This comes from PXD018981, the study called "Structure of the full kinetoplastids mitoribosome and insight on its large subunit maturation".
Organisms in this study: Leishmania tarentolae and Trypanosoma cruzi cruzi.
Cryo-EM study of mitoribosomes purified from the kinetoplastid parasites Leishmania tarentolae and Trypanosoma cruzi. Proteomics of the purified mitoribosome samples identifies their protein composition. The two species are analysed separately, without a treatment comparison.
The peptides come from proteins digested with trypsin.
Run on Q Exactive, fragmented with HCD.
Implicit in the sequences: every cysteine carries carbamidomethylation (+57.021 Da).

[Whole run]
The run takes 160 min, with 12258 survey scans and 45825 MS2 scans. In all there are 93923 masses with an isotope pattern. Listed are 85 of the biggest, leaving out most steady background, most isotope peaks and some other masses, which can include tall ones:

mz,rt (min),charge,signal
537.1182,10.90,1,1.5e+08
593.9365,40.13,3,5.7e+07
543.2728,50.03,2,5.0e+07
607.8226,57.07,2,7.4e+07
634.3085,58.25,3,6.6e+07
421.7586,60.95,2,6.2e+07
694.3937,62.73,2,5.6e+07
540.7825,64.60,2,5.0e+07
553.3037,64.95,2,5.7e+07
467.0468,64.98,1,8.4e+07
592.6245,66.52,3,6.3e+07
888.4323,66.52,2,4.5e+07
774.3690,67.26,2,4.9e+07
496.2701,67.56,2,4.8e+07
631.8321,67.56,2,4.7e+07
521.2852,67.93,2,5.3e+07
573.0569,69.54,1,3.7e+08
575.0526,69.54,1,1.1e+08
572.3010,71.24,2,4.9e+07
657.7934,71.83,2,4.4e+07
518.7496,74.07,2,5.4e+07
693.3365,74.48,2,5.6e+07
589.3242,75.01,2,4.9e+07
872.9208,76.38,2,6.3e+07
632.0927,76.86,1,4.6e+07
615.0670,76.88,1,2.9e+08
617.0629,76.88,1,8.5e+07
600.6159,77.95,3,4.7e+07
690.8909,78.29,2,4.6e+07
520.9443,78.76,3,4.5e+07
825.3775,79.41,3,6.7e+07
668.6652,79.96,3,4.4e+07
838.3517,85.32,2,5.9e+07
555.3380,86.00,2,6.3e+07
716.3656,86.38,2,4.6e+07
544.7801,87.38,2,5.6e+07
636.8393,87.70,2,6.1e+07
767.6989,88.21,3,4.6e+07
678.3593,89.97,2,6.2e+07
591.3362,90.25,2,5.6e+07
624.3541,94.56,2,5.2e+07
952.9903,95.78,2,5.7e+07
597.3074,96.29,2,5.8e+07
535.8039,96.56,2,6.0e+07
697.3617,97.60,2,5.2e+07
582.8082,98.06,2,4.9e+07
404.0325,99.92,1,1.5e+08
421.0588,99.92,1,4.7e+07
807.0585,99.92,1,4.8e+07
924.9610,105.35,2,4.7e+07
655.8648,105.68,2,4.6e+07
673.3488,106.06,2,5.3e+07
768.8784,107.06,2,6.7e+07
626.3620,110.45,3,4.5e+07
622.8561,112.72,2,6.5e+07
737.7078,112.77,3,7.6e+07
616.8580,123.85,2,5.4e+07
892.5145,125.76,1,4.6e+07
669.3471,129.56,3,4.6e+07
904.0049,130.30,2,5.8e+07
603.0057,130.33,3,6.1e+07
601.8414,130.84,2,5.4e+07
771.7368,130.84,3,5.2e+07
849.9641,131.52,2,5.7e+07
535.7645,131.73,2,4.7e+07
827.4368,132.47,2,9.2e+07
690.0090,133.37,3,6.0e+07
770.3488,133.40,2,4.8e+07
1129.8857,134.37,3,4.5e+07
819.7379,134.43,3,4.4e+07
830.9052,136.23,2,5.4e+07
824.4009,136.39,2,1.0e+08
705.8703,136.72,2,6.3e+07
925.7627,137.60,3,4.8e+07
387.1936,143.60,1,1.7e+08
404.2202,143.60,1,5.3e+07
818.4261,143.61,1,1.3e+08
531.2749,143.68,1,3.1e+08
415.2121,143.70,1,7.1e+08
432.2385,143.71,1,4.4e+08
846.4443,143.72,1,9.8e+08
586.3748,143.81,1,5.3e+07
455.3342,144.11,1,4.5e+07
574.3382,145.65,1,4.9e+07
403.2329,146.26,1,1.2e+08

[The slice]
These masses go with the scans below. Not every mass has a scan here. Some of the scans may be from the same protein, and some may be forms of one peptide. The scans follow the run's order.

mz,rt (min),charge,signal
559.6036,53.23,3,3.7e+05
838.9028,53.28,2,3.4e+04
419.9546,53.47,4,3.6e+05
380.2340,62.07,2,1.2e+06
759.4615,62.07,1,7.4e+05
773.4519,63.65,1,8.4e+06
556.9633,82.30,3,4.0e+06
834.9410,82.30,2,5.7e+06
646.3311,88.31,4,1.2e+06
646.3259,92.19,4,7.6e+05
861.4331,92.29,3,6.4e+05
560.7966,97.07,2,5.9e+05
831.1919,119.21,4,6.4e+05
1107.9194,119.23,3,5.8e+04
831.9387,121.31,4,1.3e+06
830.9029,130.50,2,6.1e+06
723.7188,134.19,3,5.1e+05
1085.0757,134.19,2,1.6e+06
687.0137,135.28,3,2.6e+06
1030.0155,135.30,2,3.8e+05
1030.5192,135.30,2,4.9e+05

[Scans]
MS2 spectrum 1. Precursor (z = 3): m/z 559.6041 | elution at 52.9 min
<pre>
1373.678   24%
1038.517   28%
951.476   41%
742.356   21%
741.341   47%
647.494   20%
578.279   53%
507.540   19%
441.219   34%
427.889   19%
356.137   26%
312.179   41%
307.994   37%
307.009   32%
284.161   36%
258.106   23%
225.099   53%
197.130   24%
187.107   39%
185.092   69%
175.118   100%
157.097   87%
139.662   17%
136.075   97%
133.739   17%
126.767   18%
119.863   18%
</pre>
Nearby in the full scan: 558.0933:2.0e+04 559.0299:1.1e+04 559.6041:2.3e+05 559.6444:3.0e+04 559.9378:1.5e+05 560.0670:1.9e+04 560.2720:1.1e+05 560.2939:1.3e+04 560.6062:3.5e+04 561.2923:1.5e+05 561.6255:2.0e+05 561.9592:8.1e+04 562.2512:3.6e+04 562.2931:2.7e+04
Interpretation: SPVSHMSPLYHEHR (0.99)
Ion assignments: 136.075 -> imm. Y, 157.097 -> a2, 175.118 -> y1, 185.092 -> b2, 187.107 -> int. VS, 197.130 -> int. PV, 225.099 -> int. SH, 284.161 -> b3, 312.179 -> y2, 356.137 -> int. SHM, 441.219 -> y3, 578.279 -> y4, 741.341 -> y5, 951.476 -> y7, 1038.517 -> y8

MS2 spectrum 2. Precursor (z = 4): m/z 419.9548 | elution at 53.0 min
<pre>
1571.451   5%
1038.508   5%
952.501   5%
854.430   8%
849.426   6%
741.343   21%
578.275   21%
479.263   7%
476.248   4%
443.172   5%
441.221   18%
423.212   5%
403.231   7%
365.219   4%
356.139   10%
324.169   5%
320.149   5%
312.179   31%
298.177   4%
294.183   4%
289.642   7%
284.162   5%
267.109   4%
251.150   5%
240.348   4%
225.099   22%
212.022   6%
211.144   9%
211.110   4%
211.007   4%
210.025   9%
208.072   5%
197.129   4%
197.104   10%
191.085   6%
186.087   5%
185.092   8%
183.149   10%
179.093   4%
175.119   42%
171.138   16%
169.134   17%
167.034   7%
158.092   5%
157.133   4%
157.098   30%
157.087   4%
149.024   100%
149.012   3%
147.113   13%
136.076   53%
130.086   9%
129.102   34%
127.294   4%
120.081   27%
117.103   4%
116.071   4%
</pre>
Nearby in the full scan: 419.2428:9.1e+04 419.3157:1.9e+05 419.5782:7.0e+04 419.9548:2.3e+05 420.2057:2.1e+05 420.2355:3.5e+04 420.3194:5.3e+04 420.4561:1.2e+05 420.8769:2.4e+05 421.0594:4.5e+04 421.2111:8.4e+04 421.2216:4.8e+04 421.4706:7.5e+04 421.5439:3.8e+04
The same neutral mass as scan 1, at another charge and at about the same time. The peaks in common include scan 1's b2, b3, y1, y2, y3, y4, y5 and y8.
Interpretation: SPVSHMSPLYHEHR (0.99)
Ion assignments: 136.076 -> imm. Y, 157.098 -> a2, 158.092 -> y1-NH3, 175.119 -> y1, 185.092 -> b2, 284.162 -> b3, 289.642 -> y4++, 298.177 -> int. SPL, 312.179 -> y2, 320.149 -> b6++, 324.169 -> int. VSH, 356.139 -> int. SHM, 423.212 -> y3-H2O, 441.221 -> y3, 443.172 -> int. SHMS, 476.248 -> y7++, 578.275 -> y4, 741.343 -> y5, 854.430 -> y6, 1038.508 -> y8

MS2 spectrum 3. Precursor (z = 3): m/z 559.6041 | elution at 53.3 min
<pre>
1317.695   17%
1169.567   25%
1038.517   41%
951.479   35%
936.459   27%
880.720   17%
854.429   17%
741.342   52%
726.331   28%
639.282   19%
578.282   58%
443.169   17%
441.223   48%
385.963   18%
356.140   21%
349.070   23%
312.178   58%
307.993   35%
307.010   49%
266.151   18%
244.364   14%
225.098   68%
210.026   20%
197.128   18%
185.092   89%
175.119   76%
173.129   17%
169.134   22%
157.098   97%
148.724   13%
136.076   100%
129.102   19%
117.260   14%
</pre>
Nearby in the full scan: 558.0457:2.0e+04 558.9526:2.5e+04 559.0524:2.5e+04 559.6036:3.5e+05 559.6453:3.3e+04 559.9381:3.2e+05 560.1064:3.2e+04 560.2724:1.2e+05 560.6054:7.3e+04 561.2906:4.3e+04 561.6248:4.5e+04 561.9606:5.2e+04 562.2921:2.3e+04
Same precursor as scan 1 and at about the same time. Recurring here: scan 1's b2, y1, y2, y3, y4, y5, y7 and y8.
Interpretation: SPVSHMSPLYHEHR (0.99)
Ion assignments: 136.076 -> imm. Y, 157.098 -> a2, 169.134 -> int. PV-CO, 175.119 -> y1, 185.092 -> b2, 197.128 -> int. PV, 225.098 -> int. SH, 266.151 -> b3-H2O, 312.178 -> y2, 356.140 -> int. SHM, 441.223 -> y3, 443.169 -> int. SHMS, 578.282 -> y4, 639.282 -> b6, 726.331 -> b7, 741.342 -> y5, 854.429 -> y6, 936.459 -> b9, 951.479 -> y7, 1038.517 -> y8, 1169.567 -> y9

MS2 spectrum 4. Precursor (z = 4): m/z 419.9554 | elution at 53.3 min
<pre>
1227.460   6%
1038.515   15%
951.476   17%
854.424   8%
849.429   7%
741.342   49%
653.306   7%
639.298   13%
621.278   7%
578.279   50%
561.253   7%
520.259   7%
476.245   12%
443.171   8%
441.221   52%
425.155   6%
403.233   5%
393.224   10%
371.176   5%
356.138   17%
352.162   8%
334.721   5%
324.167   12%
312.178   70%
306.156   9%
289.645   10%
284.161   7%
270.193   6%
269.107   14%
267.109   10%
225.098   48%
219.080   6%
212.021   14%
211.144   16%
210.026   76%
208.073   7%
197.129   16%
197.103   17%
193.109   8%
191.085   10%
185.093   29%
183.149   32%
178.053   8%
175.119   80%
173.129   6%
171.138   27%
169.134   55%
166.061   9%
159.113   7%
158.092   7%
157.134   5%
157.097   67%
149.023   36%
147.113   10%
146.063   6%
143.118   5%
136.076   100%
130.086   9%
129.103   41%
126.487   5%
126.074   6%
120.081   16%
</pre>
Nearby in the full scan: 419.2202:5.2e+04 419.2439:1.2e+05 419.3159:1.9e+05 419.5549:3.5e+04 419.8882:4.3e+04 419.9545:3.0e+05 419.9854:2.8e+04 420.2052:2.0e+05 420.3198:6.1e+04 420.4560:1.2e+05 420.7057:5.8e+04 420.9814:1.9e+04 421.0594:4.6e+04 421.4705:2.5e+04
Same neutral mass as scan 1, in a different charge state and at about the same time. Shared peaks include scan 1's b3, y1, y2, y3, y4, y5, y7 and y8.
Interpretation: SPVSHMSPLYHEHR (0.99)
Ion assignments: 136.076 -> imm. Y, 157.097 -> a2, 158.092 -> y1-NH3, 169.134 -> int. PV-CO, 175.119 -> y1, 183.149 -> int. PL-CO, 185.093 -> b2, 191.085 -> int. MS-CO, 197.103 -> int. SH-CO, 197.129 -> int. PV, 211.144 -> int. PL, 219.080 -> int. MS, 225.098 -> int. SH, 267.109 -> int. HE, 269.107 -> int. HM, 284.161 -> b3, 289.645 -> y4++, 306.156 -> int. VSH-H2O, 312.178 -> y2, 324.167 -> int. VSH, 356.138 -> int. SHM, 371.176 -> y5++, 441.221 -> y3, 443.171 -> int. SHMS, 476.245 -> y7++, 561.253 -> y4-NH3, 578.279 -> y4, 621.278 -> b6-H2O, 639.298 -> b6, 741.342 -> y5, 854.424 -> y6, 951.476 -> y7, 1038.515 -> y8

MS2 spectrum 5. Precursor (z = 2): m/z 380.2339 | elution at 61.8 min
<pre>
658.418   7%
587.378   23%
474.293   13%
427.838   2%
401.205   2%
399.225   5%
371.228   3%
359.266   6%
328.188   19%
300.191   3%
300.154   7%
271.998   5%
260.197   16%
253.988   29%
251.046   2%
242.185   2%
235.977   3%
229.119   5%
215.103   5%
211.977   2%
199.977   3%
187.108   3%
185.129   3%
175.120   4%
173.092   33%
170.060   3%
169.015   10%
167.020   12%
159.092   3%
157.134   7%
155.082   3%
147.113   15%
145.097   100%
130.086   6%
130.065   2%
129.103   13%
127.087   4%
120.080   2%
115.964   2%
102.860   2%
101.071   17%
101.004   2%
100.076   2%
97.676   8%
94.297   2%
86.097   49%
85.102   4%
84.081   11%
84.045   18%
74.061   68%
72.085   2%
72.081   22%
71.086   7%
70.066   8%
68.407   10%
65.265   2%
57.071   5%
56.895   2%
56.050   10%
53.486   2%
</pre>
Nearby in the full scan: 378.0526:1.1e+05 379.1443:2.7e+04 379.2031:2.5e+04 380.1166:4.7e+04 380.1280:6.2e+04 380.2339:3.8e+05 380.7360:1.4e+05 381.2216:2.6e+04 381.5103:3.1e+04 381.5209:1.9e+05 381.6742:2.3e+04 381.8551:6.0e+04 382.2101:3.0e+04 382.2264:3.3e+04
Interpretation: TAIDVLK (0.98)
Ion assignments: 72.081 -> imm. V, 74.061 -> a1, 84.081 -> imm. K-NH3, 86.097 -> imm. L/I, 129.103 -> y1-H2O, 130.086 -> y1-NH3, 145.097 -> a2, 147.113 -> y1, 155.082 -> b2-H2O, 157.134 -> int. AI-CO, 173.092 -> b2, 185.129 -> int. AI, 187.108 -> int. DV-CO, 215.103 -> int. DV, 229.119 -> int. ID, 242.185 -> y2-H2O, 260.197 -> y2, 300.154 -> int. AID, 328.188 -> int. IDV, 359.266 -> y3, 371.228 -> precursor-H2O++, 399.225 -> int. AIDV, 401.205 -> b4, 474.293 -> y4, 587.378 -> y5, 658.418 -> y6

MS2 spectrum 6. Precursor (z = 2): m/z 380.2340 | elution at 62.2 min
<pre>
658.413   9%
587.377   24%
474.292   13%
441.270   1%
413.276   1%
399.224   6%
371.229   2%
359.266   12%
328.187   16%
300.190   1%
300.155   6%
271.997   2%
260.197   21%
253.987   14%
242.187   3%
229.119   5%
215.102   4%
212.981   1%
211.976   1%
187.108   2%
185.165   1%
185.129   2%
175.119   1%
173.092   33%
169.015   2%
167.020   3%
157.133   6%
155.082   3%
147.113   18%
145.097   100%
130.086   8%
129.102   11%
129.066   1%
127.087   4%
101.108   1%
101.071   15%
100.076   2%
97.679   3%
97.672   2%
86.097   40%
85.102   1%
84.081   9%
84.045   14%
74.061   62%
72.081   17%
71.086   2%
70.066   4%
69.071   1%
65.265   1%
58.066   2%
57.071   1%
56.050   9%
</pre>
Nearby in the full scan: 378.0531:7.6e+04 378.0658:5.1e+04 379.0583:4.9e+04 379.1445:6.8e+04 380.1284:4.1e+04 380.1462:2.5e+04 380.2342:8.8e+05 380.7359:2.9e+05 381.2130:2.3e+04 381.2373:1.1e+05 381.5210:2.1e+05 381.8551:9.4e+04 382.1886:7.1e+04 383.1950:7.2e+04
The same precursor as scan 5 and at about the same time. Recurring here: scan 5's b2, y1, y2, y3, y4, y5 and y6.
Interpretation: TAIDVLK (0.98)
Ion assignments: 72.081 -> imm. V, 74.061 -> a1, 84.081 -> imm. K-NH3, 86.097 -> imm. L/I, 101.108 -> imm. K, 129.102 -> y1-H2O, 130.086 -> y1-NH3, 145.097 -> a2, 147.113 -> y1, 155.082 -> b2-H2O, 157.133 -> int. AI-CO, 173.092 -> b2, 185.129 -> int. AI, 187.108 -> int. DV-CO, 215.102 -> int. DV, 229.119 -> int. ID, 242.187 -> y2-H2O, 260.197 -> y2, 300.155 -> int. AID, 328.187 -> int. IDV, 359.266 -> y3, 371.229 -> precursor-H2O++, 399.224 -> int. AIDV, 441.270 -> int. IDVL, 474.292 -> y4, 587.377 -> y5, 658.413 -> y6

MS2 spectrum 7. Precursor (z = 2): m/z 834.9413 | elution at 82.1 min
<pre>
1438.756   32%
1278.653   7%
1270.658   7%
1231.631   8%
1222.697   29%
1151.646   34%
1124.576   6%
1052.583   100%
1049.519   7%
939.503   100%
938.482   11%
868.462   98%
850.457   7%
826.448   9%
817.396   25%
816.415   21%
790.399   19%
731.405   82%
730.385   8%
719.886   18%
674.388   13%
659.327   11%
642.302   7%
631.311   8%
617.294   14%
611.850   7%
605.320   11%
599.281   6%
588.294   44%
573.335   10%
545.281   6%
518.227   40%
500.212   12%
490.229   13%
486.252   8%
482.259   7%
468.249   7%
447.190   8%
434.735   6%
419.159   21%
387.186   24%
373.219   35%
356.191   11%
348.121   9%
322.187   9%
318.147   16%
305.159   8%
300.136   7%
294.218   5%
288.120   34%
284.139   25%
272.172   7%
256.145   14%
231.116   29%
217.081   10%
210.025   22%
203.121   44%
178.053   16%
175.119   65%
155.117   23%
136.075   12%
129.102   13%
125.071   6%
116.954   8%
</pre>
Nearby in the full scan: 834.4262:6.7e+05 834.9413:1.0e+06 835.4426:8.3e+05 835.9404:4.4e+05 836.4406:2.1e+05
Interpretation: VMSEAVLAHGTSLPTR (0.99)
Ion assignments: 175.119 -> y1, 203.121 -> a2, 217.081 -> int. SE, 231.116 -> b2, 288.120 -> int. SEA, 300.136 -> b3-H2O, 318.147 -> b3, 322.187 -> int. LAH, 348.121 -> int. MSE, 356.191 -> y3-NH3, 373.219 -> y3, 387.186 -> int. SEAV, 419.159 -> int. MSEA, 434.735 -> y8++, 447.190 -> b4, 500.212 -> b5-H2O, 518.227 -> b5, 573.335 -> y5, 599.281 -> b6-H2O, 611.850 -> y12++, 617.294 -> b6, 674.388 -> y6, 719.886 -> y14++, 730.385 -> b7, 731.405 -> y7, 850.457 -> y8-H2O, 868.462 -> y8, 938.482 -> b9, 939.503 -> y9, 1052.583 -> y10, 1151.646 -> y11, 1222.697 -> y12, 1278.653 -> b13-H2O, 1438.756 -> y14

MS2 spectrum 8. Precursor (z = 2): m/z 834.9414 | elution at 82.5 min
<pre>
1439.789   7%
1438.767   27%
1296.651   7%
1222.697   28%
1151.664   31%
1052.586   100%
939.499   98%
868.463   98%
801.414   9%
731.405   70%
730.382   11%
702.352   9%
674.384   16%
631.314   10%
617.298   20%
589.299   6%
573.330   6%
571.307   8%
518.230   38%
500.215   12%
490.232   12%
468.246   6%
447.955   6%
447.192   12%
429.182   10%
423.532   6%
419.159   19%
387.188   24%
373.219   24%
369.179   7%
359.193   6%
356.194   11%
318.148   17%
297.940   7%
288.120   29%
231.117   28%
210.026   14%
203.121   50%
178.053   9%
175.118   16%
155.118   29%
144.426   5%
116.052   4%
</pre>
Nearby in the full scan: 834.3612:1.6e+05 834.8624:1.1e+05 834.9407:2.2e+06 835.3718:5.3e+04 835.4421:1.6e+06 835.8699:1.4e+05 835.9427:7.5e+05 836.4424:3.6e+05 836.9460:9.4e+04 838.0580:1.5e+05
The same precursor as scan 7 and at about the same time. The peaks in common include that scan's y6, y7, y8, y9, y10, y11, y12 and y14.
Interpretation: VMSEAVLAHGTSLPTR (0.99)
Ion assignments: 175.118 -> y1, 203.121 -> a2, 231.117 -> b2, 288.120 -> int. SEA, 318.148 -> b3, 356.194 -> y3-NH3, 359.193 -> int. GTSL, 373.219 -> y3, 387.188 -> int. SEAV, 419.159 -> int. MSEA, 429.182 -> b4-H2O, 447.192 -> b4, 490.232 -> a5, 500.215 -> b5-H2O, 518.230 -> b5, 573.330 -> y5, 589.299 -> a6, 617.298 -> b6, 674.384 -> y6, 730.382 -> b7, 731.405 -> y7, 801.414 -> b8, 868.463 -> y8, 939.499 -> y9, 1052.586 -> y10, 1151.664 -> y11, 1222.697 -> y12, 1296.651 -> b13, 1438.767 -> y14

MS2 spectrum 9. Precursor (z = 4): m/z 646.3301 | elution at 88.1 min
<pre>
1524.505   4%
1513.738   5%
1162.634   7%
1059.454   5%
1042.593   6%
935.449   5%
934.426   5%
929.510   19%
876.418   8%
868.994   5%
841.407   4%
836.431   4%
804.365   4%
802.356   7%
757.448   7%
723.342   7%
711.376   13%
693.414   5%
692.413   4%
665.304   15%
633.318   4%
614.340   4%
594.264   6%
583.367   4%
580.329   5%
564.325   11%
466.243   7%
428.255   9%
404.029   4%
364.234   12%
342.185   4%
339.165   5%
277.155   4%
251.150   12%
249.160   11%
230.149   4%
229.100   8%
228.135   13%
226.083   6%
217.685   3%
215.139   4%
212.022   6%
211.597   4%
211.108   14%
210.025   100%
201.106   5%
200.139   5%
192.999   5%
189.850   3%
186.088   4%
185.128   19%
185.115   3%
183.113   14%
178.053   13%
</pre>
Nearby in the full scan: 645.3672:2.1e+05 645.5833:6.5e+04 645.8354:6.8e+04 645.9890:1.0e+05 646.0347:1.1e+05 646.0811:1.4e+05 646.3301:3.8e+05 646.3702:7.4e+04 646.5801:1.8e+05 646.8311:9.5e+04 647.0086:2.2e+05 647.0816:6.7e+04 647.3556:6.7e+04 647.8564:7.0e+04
Interpretation: LNQANGQLTKPMLLDAAHACATSR selected as M+1 (0.85) / LNQAN(+0.98)GQLTKPMLLDAAHACATSR (0.05)
The 1 Da shift has two readings: isotope or deamidation.
Ion assignments (top candidate): 200.139 -> a2, 211.108 -> b2-NH3, 228.135 -> b2, 339.165 -> b3-NH3, 594.264 -> y5, 665.304 -> y6, 802.356 -> y7, 1059.454 -> y10, 1513.738 -> y14

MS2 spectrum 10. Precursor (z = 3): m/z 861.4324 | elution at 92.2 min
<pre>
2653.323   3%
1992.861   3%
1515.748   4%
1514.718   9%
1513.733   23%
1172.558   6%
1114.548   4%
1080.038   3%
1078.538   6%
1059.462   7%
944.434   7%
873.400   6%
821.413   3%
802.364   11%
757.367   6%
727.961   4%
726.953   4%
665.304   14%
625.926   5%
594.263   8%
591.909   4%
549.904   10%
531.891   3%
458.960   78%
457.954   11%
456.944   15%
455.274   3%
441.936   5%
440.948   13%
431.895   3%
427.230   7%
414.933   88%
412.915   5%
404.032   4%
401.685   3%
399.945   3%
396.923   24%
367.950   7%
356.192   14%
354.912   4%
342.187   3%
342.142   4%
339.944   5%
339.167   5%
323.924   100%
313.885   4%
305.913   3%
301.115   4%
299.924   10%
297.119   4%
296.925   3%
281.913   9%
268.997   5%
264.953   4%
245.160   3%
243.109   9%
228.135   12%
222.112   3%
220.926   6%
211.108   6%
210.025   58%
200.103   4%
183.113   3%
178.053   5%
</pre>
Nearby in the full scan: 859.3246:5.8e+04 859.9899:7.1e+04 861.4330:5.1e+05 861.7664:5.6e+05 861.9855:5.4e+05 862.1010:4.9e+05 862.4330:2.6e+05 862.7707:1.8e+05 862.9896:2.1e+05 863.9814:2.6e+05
Interpretation: LNQAN(+0.98)GQLTKPMLLDAAHACATSR (0.85) / LNQANGQ(+0.98)LTKPMLLDAAHACATSR (0.05)
Ion assignments (top candidate): 211.108 -> b2-NH3, 228.135 -> b2, 301.115 -> int. N(+0.98)GQ, 339.167 -> b3-NH3, 342.187 -> int. PML, 356.192 -> b3, 401.685 -> y7++, 427.230 -> b4, 594.263 -> y5, 665.304 -> y6, 757.367 -> y14++, 802.364 -> y7, 821.413 -> y15++, 873.400 -> y8, 944.434 -> y9, 1059.462 -> y10, 1078.538 -> y20++, 1172.558 -> y11, 1513.733 -> y14

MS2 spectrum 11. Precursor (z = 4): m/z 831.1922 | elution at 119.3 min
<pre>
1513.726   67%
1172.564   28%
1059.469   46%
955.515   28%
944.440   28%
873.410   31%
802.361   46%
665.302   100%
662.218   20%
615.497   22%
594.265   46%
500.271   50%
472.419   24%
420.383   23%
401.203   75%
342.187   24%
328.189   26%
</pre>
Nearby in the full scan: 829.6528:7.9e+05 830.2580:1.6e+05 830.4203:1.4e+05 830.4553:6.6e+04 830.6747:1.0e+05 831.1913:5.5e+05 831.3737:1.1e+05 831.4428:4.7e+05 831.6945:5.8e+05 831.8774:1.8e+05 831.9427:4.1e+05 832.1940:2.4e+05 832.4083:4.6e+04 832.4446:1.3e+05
Against scan 10, the neutral mass is about 739.46 Da heavier. Shared peaks include scan 10's y5, y6, y7, y8, y9, y10, y11 and y14.
Interpretation: TAIDVLKLNQANGQLTKPMLLDAAHACATSR (0.90)
Ion assignments: 328.189 -> int. IDV, 342.187 -> int. PML, 401.203 -> b4, 500.271 -> b5, 594.265 -> y5, 665.302 -> y6, 802.361 -> y7, 873.410 -> y8, 944.440 -> y9, 1059.469 -> y10, 1172.564 -> y11, 1513.726 -> y14

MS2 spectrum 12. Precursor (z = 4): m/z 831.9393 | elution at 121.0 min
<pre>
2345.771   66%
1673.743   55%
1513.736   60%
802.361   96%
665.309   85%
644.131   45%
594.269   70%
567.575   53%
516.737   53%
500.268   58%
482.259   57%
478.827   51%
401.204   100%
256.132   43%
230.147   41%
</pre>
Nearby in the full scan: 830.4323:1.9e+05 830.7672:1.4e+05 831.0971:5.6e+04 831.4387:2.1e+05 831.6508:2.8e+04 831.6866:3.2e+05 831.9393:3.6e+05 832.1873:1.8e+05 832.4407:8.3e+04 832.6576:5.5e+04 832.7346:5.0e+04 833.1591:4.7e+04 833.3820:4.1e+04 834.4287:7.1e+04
Interpretation: TAIDVLKLNQAN(+0.98)GQLTKPMLLDAAHACATSR selected as M+2 (0.45) / TAIDVLKLN(+0.98)QANGQLTKPMLLDAAHACATSR selected as M+2 (0.05)
Ion assignments (top candidate): 401.204 -> b4, 482.259 -> b5-H2O, 500.268 -> b5, 594.269 -> y5, 665.309 -> y6, 802.361 -> y7, 1513.736 -> y14

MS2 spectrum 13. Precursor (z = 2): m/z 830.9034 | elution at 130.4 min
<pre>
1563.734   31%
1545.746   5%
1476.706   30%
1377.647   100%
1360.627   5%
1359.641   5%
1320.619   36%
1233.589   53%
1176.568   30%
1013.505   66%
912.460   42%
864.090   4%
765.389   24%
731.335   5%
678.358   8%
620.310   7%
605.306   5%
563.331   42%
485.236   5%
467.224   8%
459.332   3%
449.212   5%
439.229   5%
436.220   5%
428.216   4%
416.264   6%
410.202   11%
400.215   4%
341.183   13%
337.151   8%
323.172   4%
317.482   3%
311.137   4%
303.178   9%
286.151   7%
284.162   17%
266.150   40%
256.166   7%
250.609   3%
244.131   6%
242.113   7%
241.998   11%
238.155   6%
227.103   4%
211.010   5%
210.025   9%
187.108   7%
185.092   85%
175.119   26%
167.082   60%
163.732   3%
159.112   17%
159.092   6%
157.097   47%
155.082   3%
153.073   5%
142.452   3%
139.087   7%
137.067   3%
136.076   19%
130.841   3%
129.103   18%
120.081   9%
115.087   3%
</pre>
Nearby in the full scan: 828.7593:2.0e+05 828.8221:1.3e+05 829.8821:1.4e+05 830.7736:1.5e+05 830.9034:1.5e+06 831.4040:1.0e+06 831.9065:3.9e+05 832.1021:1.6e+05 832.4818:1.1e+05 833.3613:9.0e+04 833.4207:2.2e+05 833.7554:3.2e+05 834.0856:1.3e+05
Interpretation: PSVGSGYTFSDFLQR (0.99)
Ion assignments: 120.081 -> imm. F, 136.076 -> imm. Y, 157.097 -> a2, 159.112 -> int. SV-CO, 167.082 -> b2-H2O, 175.119 -> y1, 185.092 -> b2, 187.108 -> int. SV, 244.131 -> int. SVG, 256.166 -> a3, 266.150 -> b3-H2O, 284.162 -> b3, 286.151 -> y2-NH3, 303.178 -> y2, 323.172 -> b4-H2O, 341.183 -> b4, 410.202 -> b5-H2O, 416.264 -> y3, 428.216 -> b5, 467.224 -> b6-H2O, 485.236 -> b6, 563.331 -> y4, 678.358 -> y5, 731.335 -> b8-H2O, 765.389 -> y6, 912.460 -> y7, 1013.505 -> y8, 1176.568 -> y9, 1233.589 -> y10, 1320.619 -> y11, 1359.641 -> y12-H2O, 1360.627 -> y12-NH3, 1377.647 -> y12, 1476.706 -> y13, 1545.746 -> y14-H2O, 1563.734 -> y14

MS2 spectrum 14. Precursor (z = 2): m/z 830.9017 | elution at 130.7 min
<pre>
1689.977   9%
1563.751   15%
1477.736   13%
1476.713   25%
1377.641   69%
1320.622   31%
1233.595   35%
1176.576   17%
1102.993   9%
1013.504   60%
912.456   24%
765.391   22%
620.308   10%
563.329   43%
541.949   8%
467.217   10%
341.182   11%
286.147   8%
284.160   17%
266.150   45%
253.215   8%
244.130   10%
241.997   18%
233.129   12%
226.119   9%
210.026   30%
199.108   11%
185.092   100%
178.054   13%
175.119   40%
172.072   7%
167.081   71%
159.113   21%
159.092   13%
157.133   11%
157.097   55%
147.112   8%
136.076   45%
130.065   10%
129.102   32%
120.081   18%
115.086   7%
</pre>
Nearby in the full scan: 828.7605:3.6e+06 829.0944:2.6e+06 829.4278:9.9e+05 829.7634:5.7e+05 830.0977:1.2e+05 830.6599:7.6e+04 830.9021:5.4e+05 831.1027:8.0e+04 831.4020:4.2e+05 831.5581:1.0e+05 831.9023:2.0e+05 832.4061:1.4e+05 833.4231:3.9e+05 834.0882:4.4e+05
The same precursor as scan 13 and at about the same time. Shared peaks include that scan's y7, y8, y9, y10, y11, y12, y13 and y14.
Interpretation: PSVGSGYTFSDFLQR (0.99)
Ion assignments: 120.081 -> imm. F, 136.076 -> imm. Y, 157.097 -> a2, 167.081 -> b2-H2O, 175.119 -> y1, 185.092 -> b2, 226.119 -> int. SVG-H2O, 244.130 -> int. SVG, 266.150 -> b3-H2O, 284.160 -> b3, 286.147 -> y2-NH3, 341.182 -> b4, 563.329 -> y4, 765.391 -> y6, 912.456 -> y7, 1013.504 -> y8, 1176.576 -> y9, 1233.595 -> y10, 1320.622 -> y11, 1377.641 -> y12, 1476.713 -> y13, 1563.751 -> y14

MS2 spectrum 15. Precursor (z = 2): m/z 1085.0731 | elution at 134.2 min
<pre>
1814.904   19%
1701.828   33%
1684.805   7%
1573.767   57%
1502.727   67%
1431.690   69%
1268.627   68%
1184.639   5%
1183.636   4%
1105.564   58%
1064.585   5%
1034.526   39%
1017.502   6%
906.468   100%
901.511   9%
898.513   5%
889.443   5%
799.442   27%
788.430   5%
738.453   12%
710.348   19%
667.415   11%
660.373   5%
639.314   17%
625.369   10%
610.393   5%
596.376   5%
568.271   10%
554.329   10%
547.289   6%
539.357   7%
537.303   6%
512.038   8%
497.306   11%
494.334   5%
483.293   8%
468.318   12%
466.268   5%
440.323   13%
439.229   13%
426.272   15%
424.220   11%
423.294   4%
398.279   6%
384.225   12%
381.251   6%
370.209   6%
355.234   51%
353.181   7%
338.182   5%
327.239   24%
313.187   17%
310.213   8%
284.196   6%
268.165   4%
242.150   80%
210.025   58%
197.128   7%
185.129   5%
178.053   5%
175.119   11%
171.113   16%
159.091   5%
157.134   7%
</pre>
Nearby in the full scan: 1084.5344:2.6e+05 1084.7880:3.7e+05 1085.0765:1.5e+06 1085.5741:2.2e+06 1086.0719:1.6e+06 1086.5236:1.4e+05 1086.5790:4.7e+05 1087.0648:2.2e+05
Interpretation: GLAILQAAYYAQPVAAETYR (0.99)
Ion assignments: 157.134 -> int. LA-CO, 171.113 -> b2, 175.119 -> y1, 185.129 -> int. LA, 197.128 -> int. PV, 242.150 -> b3, 268.165 -> int. PVA, 313.187 -> int. LQA, 327.239 -> a4, 338.182 -> y2, 355.234 -> b4, 384.225 -> int. LQAA, 426.272 -> int. AILQ, 439.229 -> y3, 440.323 -> a5, 468.318 -> b5, 568.271 -> y4, 596.376 -> b6, 639.314 -> y5, 667.415 -> b7, 710.348 -> y6, 738.453 -> b8, 889.443 -> y8-NH3, 901.511 -> b9, 906.468 -> y8, 1017.502 -> y9-NH3, 1034.526 -> y9, 1064.585 -> b10, 1105.564 -> y10, 1268.627 -> y11, 1431.690 -> y12, 1502.727 -> y13, 1573.767 -> y14, 1684.805 -> y15-NH3, 1701.828 -> y15, 1814.904 -> y16

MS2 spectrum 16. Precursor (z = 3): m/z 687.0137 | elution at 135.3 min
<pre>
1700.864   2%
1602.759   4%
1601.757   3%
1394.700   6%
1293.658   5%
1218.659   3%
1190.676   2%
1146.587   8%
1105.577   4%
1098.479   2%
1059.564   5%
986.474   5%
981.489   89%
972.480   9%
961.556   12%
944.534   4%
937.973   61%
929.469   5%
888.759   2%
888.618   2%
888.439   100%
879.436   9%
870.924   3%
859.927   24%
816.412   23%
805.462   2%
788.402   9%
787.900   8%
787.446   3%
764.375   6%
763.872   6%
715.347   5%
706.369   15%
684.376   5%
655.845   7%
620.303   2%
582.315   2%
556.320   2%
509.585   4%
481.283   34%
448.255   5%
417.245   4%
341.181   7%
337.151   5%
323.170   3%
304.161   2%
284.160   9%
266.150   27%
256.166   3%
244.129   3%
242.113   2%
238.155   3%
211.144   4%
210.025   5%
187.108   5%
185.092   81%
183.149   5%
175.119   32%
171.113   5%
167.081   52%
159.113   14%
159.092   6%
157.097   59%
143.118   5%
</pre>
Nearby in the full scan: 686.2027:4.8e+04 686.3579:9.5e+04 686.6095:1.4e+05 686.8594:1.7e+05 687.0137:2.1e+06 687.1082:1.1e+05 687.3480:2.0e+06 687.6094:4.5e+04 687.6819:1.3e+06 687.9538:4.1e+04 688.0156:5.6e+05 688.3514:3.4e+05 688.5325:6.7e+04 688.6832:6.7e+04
Relative to scan 13, this peptide measures about 398.23 Da heavier. Recurring here: that scan's b2, b3, b4 and y1. Shifted by that mass: scan 13's y4 to 961.556 (y7 here).
Interpretation: PSVGSGYTFSDFLQRLER (0.99)
Ion assignments: 157.097 -> a2, 159.113 -> int. SV-CO, 167.081 -> b2-H2O, 175.119 -> y1, 185.092 -> b2, 187.108 -> int. SV, 244.129 -> int. SVG, 256.166 -> a3, 266.150 -> b3-H2O, 284.160 -> b3, 304.161 -> y2, 323.170 -> b4-H2O, 341.181 -> b4, 417.245 -> y3, 481.283 -> y7++, 556.320 -> y4-NH3, 582.315 -> y9++, 655.845 -> y10++, 684.376 -> y5-NH3, 706.369 -> y11++, 787.900 -> y12++, 788.402 -> y12++ isotope, 816.412 -> y13++, 859.927 -> y14++, 879.436 -> y15-H2O++, 888.439 -> y15++, 937.973 -> y16++, 944.534 -> y7-NH3, 961.556 -> y7, 972.480 -> y17-H2O++, 981.489 -> y17++, 1059.564 -> y8-NH3, 1098.479 -> b11, 1146.587 -> y9-NH3, 1293.658 -> y10-NH3, 1394.700 -> y11-NH3

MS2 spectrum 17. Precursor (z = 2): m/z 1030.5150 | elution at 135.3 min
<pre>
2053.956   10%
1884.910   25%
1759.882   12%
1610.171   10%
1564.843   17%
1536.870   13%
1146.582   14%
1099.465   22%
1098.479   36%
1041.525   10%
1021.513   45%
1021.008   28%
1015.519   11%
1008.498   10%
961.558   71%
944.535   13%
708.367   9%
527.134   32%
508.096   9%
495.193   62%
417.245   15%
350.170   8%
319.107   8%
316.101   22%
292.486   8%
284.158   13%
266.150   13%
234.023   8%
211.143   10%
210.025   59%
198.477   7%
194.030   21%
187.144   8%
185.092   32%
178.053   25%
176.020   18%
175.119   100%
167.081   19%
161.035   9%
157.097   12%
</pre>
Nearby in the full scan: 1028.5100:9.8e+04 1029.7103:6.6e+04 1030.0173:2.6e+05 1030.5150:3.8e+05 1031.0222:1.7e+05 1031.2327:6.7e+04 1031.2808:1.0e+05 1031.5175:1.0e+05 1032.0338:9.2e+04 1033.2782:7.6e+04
Interpretation: PSVGSGYTFSDFLQRLER selected as M+1 (0.85)
Ion assignments: 157.097 -> a2, 167.081 -> b2-H2O, 175.119 -> y1, 185.092 -> b2, 266.150 -> b3-H2O, 284.158 -> b3, 417.245 -> y3, 944.535 -> y7-NH3, 961.558 -> y7, 1021.008 -> precursor-H2O++, 1021.513 -> precursor-H2O++ isotope, 1098.479 -> b11, 1146.582 -> y9-NH3, 1884.910 -> b17

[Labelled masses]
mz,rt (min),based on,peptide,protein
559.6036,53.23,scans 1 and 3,SPVSHMSPLYHEHR,Uncharacterized protein (A0A640KLB1)
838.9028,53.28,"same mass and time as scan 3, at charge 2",SPVSHMSPLYHEHR,Uncharacterized protein (A0A640KLB1)
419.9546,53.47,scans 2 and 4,SPVSHMSPLYHEHR,Uncharacterized protein (A0A640KLB1)
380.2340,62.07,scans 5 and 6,TAIDVLK,Uncharacterized protein (A0A640KLB1)
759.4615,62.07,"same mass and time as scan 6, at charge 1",TAIDVLK,Uncharacterized protein (A0A640KLB1)
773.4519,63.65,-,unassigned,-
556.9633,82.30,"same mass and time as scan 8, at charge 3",VMSEAVLAHGTSLPTR,Uncharacterized protein (A0A640KLB1)
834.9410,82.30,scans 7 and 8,VMSEAVLAHGTSLPTR,Uncharacterized protein (A0A640KLB1)
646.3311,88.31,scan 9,LNQANGQLTKPMLLDAAHACATSR selected as M+1,Uncharacterized protein (A0A640KLB1)
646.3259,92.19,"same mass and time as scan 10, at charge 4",LNQAN(+0.98)GQLTKPMLLDAAHACATSR,Uncharacterized protein (A0A640KLB1)
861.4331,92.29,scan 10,LNQAN(+0.98)GQLTKPMLLDAAHACATSR,Uncharacterized protein (A0A640KLB1)
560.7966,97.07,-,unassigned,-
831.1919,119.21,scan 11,TAIDVLKLNQANGQLTKPMLLDAAHACATSR,Uncharacterized protein (A0A640KLB1)
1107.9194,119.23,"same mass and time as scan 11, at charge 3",TAIDVLKLNQANGQLTKPMLLDAAHACATSR,Uncharacterized protein (A0A640KLB1)
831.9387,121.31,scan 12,TAIDVLKLNQAN(+0.98)GQLTKPMLLDAAHACATSR selected as M+2 (only a guess),"Uncharacterized protein (A0A640KLB1), if the peptide is right"
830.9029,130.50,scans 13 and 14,PSVGSGYTFSDFLQR,Uncharacterized protein (A0A640KLB1)
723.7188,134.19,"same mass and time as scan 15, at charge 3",GLAILQAAYYAQPVAAETYR,Uncharacterized protein (A0A640KLB1)
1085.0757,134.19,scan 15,GLAILQAAYYAQPVAAETYR,Uncharacterized protein (A0A640KLB1)
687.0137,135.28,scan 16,PSVGSGYTFSDFLQRLER,Uncharacterized protein (A0A640KLB1)
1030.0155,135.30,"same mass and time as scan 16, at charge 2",PSVGSGYTFSDFLQRLER,Uncharacterized protein (A0A640KLB1)
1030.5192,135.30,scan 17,PSVGSGYTFSDFLQRLER selected as M+1,Uncharacterized protein (A0A640KLB1)

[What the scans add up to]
- Scans 1, 2, 3, 4, 5, 6, 7, 8, 9, 10, 11, 13, 14, 15, 16 and 17: 8 peptides of Uncharacterized protein (LtaPh_2716000, A0A640KLB1). These scans cover residues 2-33, 55-74, 104-119 and 136-166 of its 742 residues. Scan 12 may belong here too.